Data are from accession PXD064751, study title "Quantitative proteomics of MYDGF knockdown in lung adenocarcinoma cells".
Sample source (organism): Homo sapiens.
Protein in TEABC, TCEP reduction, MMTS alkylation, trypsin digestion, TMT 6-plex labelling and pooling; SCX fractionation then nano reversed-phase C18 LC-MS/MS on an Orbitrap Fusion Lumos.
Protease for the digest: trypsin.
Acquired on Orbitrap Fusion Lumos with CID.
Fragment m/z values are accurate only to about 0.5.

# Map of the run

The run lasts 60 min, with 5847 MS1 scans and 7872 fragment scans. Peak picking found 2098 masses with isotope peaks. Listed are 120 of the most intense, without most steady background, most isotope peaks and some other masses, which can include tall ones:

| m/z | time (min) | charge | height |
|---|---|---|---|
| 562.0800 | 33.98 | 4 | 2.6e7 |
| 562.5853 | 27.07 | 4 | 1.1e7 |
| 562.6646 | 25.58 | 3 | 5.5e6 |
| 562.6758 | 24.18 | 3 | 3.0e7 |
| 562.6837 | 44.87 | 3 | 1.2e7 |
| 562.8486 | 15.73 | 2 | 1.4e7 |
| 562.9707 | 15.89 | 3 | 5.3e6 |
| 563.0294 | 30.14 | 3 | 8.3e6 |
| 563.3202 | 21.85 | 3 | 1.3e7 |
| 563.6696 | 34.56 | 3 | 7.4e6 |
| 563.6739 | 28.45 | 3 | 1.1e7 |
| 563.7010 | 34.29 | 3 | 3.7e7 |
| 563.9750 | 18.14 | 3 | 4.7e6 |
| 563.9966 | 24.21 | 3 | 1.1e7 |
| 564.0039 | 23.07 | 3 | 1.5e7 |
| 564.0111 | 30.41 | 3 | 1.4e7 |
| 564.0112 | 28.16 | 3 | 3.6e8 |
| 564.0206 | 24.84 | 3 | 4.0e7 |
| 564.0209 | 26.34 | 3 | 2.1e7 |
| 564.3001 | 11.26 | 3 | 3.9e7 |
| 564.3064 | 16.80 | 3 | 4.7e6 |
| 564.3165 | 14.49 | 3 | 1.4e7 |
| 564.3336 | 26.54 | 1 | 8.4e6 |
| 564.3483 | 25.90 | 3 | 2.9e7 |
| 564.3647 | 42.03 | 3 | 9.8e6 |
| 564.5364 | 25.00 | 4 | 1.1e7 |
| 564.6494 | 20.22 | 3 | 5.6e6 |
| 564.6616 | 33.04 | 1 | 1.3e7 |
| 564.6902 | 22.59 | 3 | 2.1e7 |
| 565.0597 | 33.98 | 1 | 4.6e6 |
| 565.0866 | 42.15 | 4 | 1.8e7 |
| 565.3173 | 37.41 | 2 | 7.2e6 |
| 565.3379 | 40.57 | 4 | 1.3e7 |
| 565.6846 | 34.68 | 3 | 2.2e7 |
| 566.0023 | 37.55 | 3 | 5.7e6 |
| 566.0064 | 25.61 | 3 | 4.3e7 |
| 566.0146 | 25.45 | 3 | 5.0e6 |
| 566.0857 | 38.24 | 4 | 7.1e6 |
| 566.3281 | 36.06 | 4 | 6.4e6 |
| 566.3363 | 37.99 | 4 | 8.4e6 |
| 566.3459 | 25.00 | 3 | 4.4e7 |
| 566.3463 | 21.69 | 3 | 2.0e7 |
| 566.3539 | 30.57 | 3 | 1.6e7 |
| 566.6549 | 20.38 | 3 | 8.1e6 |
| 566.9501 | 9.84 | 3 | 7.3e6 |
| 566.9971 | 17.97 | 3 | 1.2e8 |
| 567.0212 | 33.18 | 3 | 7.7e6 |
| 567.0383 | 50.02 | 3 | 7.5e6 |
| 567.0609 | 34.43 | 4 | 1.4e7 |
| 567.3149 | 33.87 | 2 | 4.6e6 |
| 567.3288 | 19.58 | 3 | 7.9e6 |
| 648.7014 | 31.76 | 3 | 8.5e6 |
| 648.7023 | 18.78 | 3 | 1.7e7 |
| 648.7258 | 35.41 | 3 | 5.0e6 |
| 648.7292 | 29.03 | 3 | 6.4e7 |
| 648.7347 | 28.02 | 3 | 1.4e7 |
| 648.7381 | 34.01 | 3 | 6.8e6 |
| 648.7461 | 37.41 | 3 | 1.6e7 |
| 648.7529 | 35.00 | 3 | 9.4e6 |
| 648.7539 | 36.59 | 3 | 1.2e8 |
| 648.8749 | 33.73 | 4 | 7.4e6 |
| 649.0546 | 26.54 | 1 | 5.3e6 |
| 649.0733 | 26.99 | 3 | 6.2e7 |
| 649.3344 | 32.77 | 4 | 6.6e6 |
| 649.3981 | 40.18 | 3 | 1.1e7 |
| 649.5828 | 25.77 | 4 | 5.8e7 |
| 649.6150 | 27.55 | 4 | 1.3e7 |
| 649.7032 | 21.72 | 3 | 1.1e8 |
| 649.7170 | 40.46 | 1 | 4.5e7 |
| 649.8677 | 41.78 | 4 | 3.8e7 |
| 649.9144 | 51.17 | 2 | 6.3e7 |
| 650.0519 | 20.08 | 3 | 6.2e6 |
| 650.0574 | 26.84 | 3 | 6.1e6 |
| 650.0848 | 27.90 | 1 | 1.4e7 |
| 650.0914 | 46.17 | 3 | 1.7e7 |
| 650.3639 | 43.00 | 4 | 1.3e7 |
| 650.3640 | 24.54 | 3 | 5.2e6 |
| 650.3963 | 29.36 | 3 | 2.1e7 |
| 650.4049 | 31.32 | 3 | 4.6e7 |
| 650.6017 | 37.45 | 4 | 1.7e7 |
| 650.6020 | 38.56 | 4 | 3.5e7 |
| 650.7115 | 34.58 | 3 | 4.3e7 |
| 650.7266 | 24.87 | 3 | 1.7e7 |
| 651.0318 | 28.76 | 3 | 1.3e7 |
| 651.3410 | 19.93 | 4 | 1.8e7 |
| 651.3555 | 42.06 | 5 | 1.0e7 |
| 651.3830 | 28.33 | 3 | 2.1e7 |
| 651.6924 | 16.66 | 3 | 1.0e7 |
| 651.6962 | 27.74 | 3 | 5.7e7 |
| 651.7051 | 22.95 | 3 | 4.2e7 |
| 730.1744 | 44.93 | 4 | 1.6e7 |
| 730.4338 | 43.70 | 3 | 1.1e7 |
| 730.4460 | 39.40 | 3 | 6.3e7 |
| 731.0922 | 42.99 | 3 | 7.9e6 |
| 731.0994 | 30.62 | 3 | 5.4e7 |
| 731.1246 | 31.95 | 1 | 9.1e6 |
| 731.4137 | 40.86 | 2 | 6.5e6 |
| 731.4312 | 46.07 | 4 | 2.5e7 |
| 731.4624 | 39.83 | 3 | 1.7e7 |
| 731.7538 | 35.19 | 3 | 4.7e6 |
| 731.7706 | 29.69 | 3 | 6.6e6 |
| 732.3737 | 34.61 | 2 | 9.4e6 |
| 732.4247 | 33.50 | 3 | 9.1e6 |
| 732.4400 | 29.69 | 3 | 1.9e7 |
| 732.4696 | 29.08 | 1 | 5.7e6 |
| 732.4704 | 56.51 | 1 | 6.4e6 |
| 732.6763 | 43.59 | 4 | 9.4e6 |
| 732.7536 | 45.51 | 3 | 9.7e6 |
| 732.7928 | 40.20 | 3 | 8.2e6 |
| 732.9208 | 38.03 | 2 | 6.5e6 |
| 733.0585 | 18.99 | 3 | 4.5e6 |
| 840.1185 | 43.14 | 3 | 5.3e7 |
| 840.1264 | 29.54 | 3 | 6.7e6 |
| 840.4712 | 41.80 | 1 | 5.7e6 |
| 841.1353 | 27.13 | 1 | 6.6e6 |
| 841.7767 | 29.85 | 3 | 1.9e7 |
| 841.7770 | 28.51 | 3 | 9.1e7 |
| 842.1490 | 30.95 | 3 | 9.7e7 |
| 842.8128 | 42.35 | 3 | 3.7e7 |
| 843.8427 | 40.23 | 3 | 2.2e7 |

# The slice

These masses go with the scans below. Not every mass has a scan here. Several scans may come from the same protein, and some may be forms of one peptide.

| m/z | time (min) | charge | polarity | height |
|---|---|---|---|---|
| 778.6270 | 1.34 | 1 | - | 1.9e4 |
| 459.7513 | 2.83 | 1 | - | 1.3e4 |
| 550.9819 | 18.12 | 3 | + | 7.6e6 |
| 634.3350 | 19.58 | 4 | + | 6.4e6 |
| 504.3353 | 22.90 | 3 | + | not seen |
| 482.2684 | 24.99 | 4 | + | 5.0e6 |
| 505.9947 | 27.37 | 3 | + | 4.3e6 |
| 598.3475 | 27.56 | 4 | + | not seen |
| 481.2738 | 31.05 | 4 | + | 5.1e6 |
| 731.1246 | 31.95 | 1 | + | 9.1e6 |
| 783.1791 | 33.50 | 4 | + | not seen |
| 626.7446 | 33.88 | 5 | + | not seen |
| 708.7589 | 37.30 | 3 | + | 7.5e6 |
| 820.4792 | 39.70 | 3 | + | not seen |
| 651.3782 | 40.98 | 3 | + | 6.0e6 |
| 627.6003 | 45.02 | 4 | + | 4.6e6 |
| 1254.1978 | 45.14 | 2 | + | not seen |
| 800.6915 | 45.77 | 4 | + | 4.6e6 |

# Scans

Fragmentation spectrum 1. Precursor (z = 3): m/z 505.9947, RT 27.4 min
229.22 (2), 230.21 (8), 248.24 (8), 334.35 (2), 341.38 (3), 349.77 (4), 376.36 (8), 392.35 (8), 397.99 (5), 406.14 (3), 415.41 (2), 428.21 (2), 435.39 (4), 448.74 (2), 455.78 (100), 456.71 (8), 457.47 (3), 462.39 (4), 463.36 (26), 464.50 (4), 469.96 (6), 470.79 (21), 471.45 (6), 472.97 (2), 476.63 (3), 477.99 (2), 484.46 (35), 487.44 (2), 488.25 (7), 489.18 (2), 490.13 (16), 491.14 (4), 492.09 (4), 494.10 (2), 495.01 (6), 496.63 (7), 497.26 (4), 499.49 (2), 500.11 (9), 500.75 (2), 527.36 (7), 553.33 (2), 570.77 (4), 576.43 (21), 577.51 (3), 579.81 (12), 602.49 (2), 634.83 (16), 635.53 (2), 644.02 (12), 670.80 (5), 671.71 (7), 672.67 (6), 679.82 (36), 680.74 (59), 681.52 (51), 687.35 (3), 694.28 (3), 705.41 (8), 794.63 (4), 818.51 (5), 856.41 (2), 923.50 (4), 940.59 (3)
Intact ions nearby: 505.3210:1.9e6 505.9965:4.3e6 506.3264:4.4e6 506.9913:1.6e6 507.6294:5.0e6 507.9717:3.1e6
Suggested sequence: [+229.1629]-ARLQLELSK[+229.1629] (0.99)
Peak identities: 349.77 is b4++, 376.36 is y1, 463.36 is y2, 464.50 is y2 M+1, 470.79 is b6++, 500.11 is parent-H2O+++, 576.43 is y3, 577.51 is y3 M+1, 705.41 is y4, 818.51 is y5, 940.59 is b6

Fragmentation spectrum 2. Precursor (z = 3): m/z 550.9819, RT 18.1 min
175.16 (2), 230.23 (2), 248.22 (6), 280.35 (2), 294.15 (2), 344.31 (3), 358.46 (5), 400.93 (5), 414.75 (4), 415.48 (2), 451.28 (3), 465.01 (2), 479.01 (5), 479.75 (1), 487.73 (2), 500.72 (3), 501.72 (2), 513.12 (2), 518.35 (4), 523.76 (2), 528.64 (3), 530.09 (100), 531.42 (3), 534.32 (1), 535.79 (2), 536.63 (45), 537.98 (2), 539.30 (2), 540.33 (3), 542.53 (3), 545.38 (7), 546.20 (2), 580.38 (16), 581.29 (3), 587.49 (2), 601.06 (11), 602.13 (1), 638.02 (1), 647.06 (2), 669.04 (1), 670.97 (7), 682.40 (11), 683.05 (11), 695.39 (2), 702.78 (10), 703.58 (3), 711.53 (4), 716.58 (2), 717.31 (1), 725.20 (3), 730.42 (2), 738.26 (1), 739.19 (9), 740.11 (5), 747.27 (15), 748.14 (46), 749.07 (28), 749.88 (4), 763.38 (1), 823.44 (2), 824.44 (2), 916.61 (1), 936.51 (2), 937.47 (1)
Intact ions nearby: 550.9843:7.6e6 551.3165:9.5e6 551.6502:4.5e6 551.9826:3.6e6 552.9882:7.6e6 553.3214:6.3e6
Suggested sequence: [+229.1629]-K[+229.1629]QLQDEM[+31.9898]LR (0.90)
Peak identities: 414.75 is b3++, 451.28 is y3, 479.01 is b4++, 536.63 is b5++, 580.38 is y4, 581.29 is y4 M+1, 601.06 is b6++, 682.40 is b7++, 695.39 is y5, 739.19 is b8++, 823.44 is y6

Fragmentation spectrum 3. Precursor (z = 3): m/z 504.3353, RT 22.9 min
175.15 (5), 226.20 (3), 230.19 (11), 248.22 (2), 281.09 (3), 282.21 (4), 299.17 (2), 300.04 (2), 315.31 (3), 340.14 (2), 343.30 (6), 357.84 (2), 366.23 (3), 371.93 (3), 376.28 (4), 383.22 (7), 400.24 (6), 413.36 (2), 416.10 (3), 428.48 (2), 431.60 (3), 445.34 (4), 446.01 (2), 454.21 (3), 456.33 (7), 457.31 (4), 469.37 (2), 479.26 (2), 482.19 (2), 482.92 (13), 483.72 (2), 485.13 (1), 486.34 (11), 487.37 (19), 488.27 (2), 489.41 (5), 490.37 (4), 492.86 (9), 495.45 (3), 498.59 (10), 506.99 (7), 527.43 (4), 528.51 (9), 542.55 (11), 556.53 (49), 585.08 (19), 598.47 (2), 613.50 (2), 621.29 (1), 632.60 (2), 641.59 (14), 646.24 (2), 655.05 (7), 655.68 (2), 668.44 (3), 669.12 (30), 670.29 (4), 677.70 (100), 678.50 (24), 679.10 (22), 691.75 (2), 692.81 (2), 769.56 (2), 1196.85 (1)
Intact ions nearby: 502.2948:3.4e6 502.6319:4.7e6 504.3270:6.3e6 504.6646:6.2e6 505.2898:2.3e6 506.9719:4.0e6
Suggested sequence: [+229.1629]-LLAAGK[+229.1629]VPQR (0.99)
Peak identities: 175.15 is y1, 315.31 is a1, 343.30 is b1, 383.22 is y3-NH3, 400.24 is y3, 456.33 is b2, 492.86 is y7++, 506.99 is b6++, 527.43 is b3, 528.51 is y8++, 556.53 is b7++, 585.08 is y9++, 598.47 is b4, 669.12 is b9++

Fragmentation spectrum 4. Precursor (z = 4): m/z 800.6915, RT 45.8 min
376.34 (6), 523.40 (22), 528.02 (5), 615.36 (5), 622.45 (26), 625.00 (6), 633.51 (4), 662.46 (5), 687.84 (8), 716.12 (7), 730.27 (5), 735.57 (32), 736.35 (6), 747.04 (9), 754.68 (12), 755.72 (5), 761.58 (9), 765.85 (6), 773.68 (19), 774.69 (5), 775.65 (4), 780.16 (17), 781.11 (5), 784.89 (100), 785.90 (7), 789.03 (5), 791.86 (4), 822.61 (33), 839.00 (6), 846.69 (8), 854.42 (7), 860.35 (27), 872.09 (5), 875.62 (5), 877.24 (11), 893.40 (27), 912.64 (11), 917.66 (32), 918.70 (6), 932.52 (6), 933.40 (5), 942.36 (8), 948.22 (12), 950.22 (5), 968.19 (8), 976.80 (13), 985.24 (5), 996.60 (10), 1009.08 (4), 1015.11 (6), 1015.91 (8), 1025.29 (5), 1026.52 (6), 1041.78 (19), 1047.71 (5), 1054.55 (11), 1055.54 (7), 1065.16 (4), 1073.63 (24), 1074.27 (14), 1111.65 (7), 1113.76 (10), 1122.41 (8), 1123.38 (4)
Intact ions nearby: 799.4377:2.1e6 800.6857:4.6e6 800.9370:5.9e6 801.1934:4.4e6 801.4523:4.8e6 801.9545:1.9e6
Suggested sequence: [+229.1629]-FWVLAAHPNLNLFAAGHDGGM[+15.9949]IVFK[+229.1629] (0.99)
Peak identities: 376.34 is y1, 523.40 is y2, 622.45 is y3, 662.46 is b3, 735.57 is y4, 747.04 is b11++, 754.68 is b19+++, 773.68 is b20+++, 822.61 is b21+++, 860.35 is b22+++, 877.24 is b13++, 893.40 is b23+++, 912.64 is b14++, 917.66 is b6, 918.70 is b6 M+1, 948.22 is b15++, 968.19 is y16++, 976.80 is b16++, 996.60 is y7, 1025.29 is y17++, 1054.55 is b7, 1055.54 is b7 M+1, 1073.63 is y18++, 1111.65 is y8

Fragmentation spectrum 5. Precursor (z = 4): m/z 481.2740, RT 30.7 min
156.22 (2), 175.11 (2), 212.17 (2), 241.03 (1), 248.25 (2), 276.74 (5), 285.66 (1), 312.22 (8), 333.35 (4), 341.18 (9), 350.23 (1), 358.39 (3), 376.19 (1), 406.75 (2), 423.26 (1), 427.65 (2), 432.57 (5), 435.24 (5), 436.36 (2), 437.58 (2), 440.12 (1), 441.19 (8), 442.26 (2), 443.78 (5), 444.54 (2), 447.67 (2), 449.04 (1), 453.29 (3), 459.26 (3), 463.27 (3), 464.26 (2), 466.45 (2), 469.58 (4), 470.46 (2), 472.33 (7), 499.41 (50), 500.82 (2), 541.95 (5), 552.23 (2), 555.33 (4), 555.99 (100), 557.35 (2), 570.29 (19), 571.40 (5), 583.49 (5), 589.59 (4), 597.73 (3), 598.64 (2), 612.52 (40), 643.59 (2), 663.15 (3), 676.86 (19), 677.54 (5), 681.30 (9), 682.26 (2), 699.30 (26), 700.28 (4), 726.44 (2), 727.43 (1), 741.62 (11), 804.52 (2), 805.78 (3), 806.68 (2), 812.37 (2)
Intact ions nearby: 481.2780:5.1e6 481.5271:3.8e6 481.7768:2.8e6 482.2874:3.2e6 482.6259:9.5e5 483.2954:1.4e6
Suggested sequence: [+229.1629]-LREQLQLLEEQ[+0.9840]HR (0.98)
Peak identities: 312.22 is y2, 341.18 is y5-H2O++, 441.19 is y3, 442.26 is y3 M+1, 463.27 is y7++, 499.41 is b2 or b6++, 555.99 is b7++, 570.29 is y4, 571.40 is y4 M+1, 612.52 is b8++, 676.86 is b9++, 681.30 is y5-H2O, 682.26 is y5-H2O M+1, 699.30 is y5, 700.28 is y5 M+1, 741.62 is b10++, 812.37 is y6

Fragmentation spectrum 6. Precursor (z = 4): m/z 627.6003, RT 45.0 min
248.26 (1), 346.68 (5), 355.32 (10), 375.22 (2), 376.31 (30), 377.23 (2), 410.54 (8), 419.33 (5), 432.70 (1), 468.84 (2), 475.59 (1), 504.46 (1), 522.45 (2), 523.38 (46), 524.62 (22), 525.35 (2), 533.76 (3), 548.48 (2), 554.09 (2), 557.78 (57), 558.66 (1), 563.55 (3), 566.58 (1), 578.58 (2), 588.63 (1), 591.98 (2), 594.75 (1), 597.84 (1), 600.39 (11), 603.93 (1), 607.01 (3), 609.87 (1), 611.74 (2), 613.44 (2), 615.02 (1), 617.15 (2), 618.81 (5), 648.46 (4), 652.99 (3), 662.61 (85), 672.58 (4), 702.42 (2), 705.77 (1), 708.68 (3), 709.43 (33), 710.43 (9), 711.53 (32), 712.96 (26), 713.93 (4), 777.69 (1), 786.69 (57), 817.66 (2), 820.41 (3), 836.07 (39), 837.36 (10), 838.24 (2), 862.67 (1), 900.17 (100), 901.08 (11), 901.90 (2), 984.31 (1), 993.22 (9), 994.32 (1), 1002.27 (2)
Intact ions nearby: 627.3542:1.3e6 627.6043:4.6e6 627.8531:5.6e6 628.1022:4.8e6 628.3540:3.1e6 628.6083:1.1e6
Suggested sequence: [+229.1629]-GK[+229.1629]FQDNFEFVQWFK[+229.1629] (0.99)
Peak identities: 355.32 is y3++, 376.31 is y1, 377.23 is y1 M+1, 419.33 is y4++, 523.38 is y2, 607.01 is y7++, 648.46 is b7++, 709.43 is y3, 710.43 is y3 M+1, 712.96 is b8++, 786.69 is b9++, 820.41 is y4-NH3, 836.07 is b10++, 837.36 is y4, 838.24 is y4 M+1, 900.17 is b11++, 993.22 is b12++

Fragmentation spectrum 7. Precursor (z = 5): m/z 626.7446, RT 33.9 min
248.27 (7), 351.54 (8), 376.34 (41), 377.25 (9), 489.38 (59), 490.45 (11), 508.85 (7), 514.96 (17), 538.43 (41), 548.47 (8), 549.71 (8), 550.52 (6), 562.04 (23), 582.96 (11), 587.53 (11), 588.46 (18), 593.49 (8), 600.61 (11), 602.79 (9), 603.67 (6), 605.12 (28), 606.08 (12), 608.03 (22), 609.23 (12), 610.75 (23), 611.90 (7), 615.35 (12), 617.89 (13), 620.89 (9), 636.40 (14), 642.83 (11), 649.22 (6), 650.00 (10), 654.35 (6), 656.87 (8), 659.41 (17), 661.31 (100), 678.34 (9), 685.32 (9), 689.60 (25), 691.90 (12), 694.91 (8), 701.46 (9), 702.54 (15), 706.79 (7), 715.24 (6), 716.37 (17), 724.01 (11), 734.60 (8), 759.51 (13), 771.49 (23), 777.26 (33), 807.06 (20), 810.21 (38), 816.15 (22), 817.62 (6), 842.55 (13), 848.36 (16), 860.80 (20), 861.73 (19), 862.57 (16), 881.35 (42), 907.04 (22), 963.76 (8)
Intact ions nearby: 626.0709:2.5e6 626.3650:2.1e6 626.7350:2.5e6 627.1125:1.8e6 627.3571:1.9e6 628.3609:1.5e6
Suggested sequence: [+229.1629]-K[+229.1629]NPGVGNGDDEAAELM[+15.9949]QQVNVLK[+229.1629] (0.99)
Peak identities: 376.34 is y1, 377.25 is y1 M+1, 489.38 is y2, 490.45 is y2 M+1, 587.53 is b1, 588.46 is y3, 701.46 is b2, 702.54 is y4, 724.01 is y10++, 759.51 is y11++, 771.49 is b11++, 807.06 is b12++, 842.55 is b13++, 907.04 is b14++, 963.76 is b15++

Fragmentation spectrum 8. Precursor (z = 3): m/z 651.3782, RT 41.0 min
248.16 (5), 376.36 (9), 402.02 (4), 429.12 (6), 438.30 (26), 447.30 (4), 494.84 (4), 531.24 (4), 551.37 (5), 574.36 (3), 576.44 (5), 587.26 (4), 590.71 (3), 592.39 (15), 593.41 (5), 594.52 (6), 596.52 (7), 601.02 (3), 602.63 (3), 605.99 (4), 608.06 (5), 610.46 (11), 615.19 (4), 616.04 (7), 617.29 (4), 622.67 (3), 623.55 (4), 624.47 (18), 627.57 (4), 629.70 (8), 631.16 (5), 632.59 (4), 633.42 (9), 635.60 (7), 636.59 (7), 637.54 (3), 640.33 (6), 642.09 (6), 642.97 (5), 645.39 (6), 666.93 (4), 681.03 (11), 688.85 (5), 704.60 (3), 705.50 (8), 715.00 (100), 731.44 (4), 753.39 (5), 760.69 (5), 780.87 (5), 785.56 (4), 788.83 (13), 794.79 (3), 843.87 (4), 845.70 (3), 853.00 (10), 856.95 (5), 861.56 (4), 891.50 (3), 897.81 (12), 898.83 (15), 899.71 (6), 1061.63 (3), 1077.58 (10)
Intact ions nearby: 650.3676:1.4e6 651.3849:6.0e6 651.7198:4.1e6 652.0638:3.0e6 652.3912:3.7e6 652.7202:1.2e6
Suggested sequence: unidentified

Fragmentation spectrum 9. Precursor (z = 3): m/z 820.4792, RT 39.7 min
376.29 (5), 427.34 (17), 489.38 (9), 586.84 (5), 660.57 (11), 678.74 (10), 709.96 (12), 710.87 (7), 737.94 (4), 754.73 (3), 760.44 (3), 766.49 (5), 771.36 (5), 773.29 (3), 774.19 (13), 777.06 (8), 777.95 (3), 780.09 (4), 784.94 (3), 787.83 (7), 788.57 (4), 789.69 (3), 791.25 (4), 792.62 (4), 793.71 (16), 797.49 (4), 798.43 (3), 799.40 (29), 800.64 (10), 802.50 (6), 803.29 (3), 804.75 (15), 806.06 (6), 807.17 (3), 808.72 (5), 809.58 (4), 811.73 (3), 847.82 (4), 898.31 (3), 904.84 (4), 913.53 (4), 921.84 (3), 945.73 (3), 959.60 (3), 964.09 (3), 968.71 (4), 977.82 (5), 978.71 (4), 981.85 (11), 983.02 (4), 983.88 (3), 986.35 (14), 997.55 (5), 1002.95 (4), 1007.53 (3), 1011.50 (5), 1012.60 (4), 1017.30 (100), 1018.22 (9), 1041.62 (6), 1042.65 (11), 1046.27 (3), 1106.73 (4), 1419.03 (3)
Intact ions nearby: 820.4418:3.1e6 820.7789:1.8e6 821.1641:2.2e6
Suggested sequence: [+229.1629]-K[+229.1629]LITEEFVQM[+15.9949]NYLK[+229.1629] (0.99)
Peak identities: 376.29 is y1, 489.38 is y2, 660.57 is b7++, 709.96 is b8++, 766.49 is y4, 774.19 is b9++, 913.53 is y5, 986.35 is b12++, 1041.62 is y6, 1042.65 is b13++, 1419.03 is b8

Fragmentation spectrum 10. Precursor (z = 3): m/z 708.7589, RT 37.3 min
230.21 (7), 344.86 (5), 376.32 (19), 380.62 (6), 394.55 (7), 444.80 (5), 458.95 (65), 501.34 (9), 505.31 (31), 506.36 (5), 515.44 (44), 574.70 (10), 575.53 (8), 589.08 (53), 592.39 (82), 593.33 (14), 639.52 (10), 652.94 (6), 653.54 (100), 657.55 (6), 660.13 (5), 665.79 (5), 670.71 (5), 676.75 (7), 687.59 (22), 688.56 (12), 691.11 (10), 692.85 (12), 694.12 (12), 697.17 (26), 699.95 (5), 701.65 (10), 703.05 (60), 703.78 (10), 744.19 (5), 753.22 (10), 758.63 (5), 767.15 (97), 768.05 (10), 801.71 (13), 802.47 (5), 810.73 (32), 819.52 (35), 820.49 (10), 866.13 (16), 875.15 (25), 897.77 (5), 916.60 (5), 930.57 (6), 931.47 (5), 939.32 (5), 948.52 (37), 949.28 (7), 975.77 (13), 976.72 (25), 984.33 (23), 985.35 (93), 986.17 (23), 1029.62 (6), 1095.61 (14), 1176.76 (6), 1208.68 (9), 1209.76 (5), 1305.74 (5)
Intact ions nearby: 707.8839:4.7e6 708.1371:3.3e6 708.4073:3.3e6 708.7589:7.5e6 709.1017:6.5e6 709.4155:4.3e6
Suggested sequence: [+229.1629]-TK[+229.1629]VELFENLSEK[+229.1629] (0.99)
Peak identities: 344.86 is b2++, 376.32 is y1, 394.55 is b3++, 458.95 is b4++, 505.31 is y2, 506.36 is y2 M+1, 515.44 is b5++, 589.08 is b6++, 592.39 is y3, 593.33 is y3 M+1, 653.54 is b7++, 701.65 is b8-H2O++, 703.05 is parent-H2O+++, 767.15 is b9++, 801.71 is b10-H2O++, 810.73 is b10++, 819.52 is y5, 820.49 is y5 M+1, 866.13 is b11-H2O++, 875.15 is b11++, 897.77 is y11++, 916.60 is b4, 930.57 is y6-H2O, 948.52 is y6, 1029.62 is b5, 1095.61 is y7, 1176.76 is b6, 1208.68 is y8, 1209.76 is y8 M+1, 1305.74 is b7

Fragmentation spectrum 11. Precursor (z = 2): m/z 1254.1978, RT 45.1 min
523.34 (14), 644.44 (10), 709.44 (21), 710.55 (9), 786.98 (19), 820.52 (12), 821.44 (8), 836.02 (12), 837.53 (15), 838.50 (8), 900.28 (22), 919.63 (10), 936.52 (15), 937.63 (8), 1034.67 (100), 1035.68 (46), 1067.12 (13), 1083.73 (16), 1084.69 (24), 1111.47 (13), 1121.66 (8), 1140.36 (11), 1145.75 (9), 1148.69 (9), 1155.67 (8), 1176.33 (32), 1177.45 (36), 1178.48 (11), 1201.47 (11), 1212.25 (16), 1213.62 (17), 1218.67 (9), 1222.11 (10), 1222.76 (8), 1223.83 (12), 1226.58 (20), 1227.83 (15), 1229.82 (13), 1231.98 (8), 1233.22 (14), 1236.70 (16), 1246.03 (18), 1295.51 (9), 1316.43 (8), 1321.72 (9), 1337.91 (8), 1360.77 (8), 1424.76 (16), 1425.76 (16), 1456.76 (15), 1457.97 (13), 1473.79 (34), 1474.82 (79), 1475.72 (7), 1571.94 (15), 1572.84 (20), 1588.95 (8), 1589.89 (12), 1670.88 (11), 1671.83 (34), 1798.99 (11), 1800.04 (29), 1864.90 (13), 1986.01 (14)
The same neutral mass as scan 6, at another charge and at about the same time. Shared peaks include scan 6's b10++, y2, y3 and y4.
Suggested sequence: [+229.1629]-GK[+229.1629]FQDNFEFVQWFK[+229.1629] (0.99)
Peak identities: 523.34 is y2, 644.44 is b2, 709.44 is y3, 710.55 is y3 M+1, 820.52 is y4-NH3, 836.02 is b10++, 837.53 is y4, 838.50 is y4 M+1, 919.63 is b4, 936.52 is y5, 937.63 is y5 M+1, 1034.67 is b5, 1035.68 is b5 M+1, 1083.73 is y6, 1148.69 is b6, 1424.76 is b8, 1425.76 is b8 M+1, 1456.76 is y9-NH3, 1473.79 is y9, 1571.94 is b9, 1588.95 is y10, 1670.88 is b10, 1798.99 is b11

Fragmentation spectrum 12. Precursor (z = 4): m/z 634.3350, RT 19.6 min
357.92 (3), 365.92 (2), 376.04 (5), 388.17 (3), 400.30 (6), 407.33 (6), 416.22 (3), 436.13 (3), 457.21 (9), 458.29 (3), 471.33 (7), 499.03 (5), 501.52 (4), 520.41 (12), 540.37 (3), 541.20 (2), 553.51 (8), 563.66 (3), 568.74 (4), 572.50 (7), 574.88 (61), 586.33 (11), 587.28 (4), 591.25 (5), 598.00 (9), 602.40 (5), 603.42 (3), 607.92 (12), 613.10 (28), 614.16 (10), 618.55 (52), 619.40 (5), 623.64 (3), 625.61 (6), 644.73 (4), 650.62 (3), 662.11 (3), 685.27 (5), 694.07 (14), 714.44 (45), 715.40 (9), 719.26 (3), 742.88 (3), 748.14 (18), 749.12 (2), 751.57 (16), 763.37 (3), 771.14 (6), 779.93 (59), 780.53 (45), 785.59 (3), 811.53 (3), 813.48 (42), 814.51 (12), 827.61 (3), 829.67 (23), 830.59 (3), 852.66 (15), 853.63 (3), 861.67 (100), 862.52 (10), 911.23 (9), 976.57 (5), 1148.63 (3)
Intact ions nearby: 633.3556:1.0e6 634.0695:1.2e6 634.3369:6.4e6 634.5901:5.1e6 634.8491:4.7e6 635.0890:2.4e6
Suggested sequence: [+229.1629]-AVADQVYGDQDM[+15.9949]HEVVRK[+229.1629] (0.99)
Peak identities: 400.30 is b2, 471.33 is b3, 520.41 is y11+++, 574.88 is b9++ or y12+++, 586.33 is b4, 587.28 is b4 M+1, 607.92 is y13+++, 694.07 is y9++, 714.44 is b5, 715.40 is b5 M+1, 751.57 is y10++, 779.93 is y11++, 813.48 is b6, 814.51 is b6 M+1, 829.67 is b13-H2O++, 852.66 is y12-H2O++, 861.67 is y12++, 911.23 is y13++, 976.57 is b7, 1148.63 is b9

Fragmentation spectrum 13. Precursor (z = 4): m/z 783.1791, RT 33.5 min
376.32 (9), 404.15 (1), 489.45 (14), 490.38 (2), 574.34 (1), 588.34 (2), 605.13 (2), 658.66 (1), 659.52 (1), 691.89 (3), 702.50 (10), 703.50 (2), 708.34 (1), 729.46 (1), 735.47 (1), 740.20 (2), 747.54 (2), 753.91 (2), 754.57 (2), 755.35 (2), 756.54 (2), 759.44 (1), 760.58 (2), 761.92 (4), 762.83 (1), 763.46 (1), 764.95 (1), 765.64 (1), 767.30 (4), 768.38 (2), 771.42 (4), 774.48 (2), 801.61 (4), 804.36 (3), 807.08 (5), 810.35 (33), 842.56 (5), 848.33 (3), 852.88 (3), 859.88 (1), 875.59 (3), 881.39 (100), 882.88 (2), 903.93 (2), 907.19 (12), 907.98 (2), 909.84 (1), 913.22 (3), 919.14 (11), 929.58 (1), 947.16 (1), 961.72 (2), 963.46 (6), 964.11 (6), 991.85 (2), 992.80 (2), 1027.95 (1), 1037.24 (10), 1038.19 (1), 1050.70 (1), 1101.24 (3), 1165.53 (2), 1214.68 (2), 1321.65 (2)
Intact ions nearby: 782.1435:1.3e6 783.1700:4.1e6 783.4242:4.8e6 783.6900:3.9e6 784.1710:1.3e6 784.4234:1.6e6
Same neutral mass as scan 7, in a different charge state and at about the same time. Shared peaks include scan 7's b11++, b12++, b13++, b14++, b15++, y1, y2 and y4.
Suggested sequence: [+229.1629]-K[+229.1629]NPGVGNGDDEAAELM[+15.9949]QQVNVLK[+229.1629] (0.99)
Peak identities: 376.32 is y1, 489.45 is y2, 490.38 is y2 M+1, 702.50 is y4, 703.50 is y4 M+1, 771.42 is b11++, 801.61 is y5, 807.08 is b12++, 810.35 is b19+++, 842.56 is b13++, 881.39 is b21+++, 907.19 is b14++, 963.46 is b15++, 1037.24 is b16++, 1101.24 is b17++, 1214.68 is b19++

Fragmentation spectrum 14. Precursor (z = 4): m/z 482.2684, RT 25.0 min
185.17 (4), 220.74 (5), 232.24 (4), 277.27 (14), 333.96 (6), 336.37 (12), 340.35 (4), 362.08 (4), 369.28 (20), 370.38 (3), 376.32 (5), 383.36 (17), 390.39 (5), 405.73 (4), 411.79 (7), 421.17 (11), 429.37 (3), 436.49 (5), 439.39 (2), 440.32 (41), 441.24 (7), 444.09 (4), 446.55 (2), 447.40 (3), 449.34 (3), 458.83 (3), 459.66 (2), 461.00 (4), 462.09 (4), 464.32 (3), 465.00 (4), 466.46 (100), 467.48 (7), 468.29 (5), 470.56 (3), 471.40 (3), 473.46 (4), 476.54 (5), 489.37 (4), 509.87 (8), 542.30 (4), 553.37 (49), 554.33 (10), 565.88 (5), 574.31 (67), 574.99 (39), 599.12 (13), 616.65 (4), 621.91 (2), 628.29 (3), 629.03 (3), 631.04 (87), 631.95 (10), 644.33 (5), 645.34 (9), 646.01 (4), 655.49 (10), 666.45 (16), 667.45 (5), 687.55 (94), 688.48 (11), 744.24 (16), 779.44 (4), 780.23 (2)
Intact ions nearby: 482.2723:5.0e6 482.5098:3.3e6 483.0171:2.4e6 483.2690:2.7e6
Suggested sequence: [+229.1629]-ARVDEAM[+15.9949]ELIIAHGR (0.99)
Peak identities: 232.24 is y2, 277.27 is y5++, 336.37 is b4++, 369.28 is y3, 370.38 is y3 M+1, 429.37 is a2, 439.39 is b2-H2O, 440.32 is y4, 441.24 is y4 M+1, 553.37 is y5, 554.33 is y5 M+1, 574.31 is b8++, 631.04 is b9++, 666.45 is y6, 667.45 is y6 M+1, 687.55 is b10++, 744.24 is b11++

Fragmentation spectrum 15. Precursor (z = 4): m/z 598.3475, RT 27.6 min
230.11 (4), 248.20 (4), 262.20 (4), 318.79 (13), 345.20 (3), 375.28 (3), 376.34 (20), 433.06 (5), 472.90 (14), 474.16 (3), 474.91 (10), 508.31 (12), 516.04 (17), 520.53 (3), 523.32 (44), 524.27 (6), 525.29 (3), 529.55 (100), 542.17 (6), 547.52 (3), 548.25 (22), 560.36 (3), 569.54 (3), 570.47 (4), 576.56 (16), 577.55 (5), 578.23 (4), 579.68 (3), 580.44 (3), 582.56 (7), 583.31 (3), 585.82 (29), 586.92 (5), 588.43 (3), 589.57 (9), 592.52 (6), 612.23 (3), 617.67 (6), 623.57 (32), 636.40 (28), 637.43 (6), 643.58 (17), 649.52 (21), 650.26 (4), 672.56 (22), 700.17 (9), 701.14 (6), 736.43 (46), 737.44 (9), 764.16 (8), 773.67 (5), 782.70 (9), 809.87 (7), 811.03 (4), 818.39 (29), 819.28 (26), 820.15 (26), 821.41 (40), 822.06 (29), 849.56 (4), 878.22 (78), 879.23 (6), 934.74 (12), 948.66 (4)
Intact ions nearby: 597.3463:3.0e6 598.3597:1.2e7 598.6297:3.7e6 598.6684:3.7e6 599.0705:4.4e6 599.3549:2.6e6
Suggested sequence: [+229.1629]-AEK[+229.1629]ENPGLTQDIIM[+15.9949]K[+229.1629] (0.99)
Peak identities: 318.79 is y3++, 376.34 is y1, 516.04 is b5++, 523.32 is y2, 524.27 is y2 M+1, 547.52 is y7++, 636.40 is y3, 637.43 is y3 M+1, 649.52 is b8++, 700.17 is b9++, 764.16 is b10++, 821.41 is b11++, 878.22 is b12++, 934.74 is b13++

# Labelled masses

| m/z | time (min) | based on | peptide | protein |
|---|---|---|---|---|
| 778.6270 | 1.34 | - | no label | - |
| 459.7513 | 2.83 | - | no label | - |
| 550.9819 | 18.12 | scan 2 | [+229.1629]-K[+229.1629]QLQDEM[+31.9898]LR | LMNA |
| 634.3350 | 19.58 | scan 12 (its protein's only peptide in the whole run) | [+229.1629]-AVADQVYGDQDM[+15.9949]HEVVRK[+229.1629] | OTUD5 (rests on one peptide) |
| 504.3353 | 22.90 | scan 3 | [+229.1629]-LLAAGK[+229.1629]VPQR | PLEC |
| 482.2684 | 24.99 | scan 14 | [+229.1629]-ARVDEAM[+15.9949]ELIIAHGR | UBR5 |
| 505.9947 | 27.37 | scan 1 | [+229.1629]-ARLQLELSK[+229.1629] | LMNA |
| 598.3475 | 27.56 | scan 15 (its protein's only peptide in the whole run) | [+229.1629]-AEK[+229.1629]ENPGLTQDIIM[+15.9949]K[+229.1629] | PDCD10 (rests on one peptide) |
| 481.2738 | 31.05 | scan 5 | [+229.1629]-LREQLQLLEEQ[+0.9840]HR | PLEC |
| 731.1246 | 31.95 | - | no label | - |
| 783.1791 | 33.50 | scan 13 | [+229.1629]-K[+229.1629]NPGVGNGDDEAAELM[+15.9949]QQVNVLK[+229.1629] | MAPRE1 |
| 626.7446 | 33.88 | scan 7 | [+229.1629]-K[+229.1629]NPGVGNGDDEAAELM[+15.9949]QQVNVLK[+229.1629] | MAPRE1 |
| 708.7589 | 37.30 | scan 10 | [+229.1629]-TK[+229.1629]VELFENLSEK[+229.1629] | DST |
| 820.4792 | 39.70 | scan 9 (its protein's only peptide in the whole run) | [+229.1629]-K[+229.1629]LITEEFVQM[+15.9949]NYLK[+229.1629] | NDN (rests on one peptide) |
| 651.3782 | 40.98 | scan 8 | no label | - |
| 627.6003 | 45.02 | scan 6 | [+229.1629]-GK[+229.1629]FQDNFEFVQWFK[+229.1629] | MAPRE1 |
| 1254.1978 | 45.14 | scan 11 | [+229.1629]-GK[+229.1629]FQDNFEFVQWFK[+229.1629] | MAPRE1 |
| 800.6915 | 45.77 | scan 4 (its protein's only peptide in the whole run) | [+229.1629]-FWVLAAHPNLNLFAAGHDGGM[+15.9949]IVFK[+229.1629] | COPA (rests on one peptide) |

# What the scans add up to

- Scans 1 and 2: 2 peptides of Prelamin-A/C (LMNA, P02545). These scans cover residues 100-108 and 181-189 of its 664 residues.
- Scans 3 and 5: 2 peptides of Plectin (PLEC, Q15149). These scans cover residues 562-571 and 2731-2743 of its 4684 residues.
- Scans 6, 7, 11 and 13: 2 peptides of Microtubule-associated protein RP/EB family member 1 (MAPRE1, Q15691). These scans cover residues 99-112 and 182-204 of its 268 residues.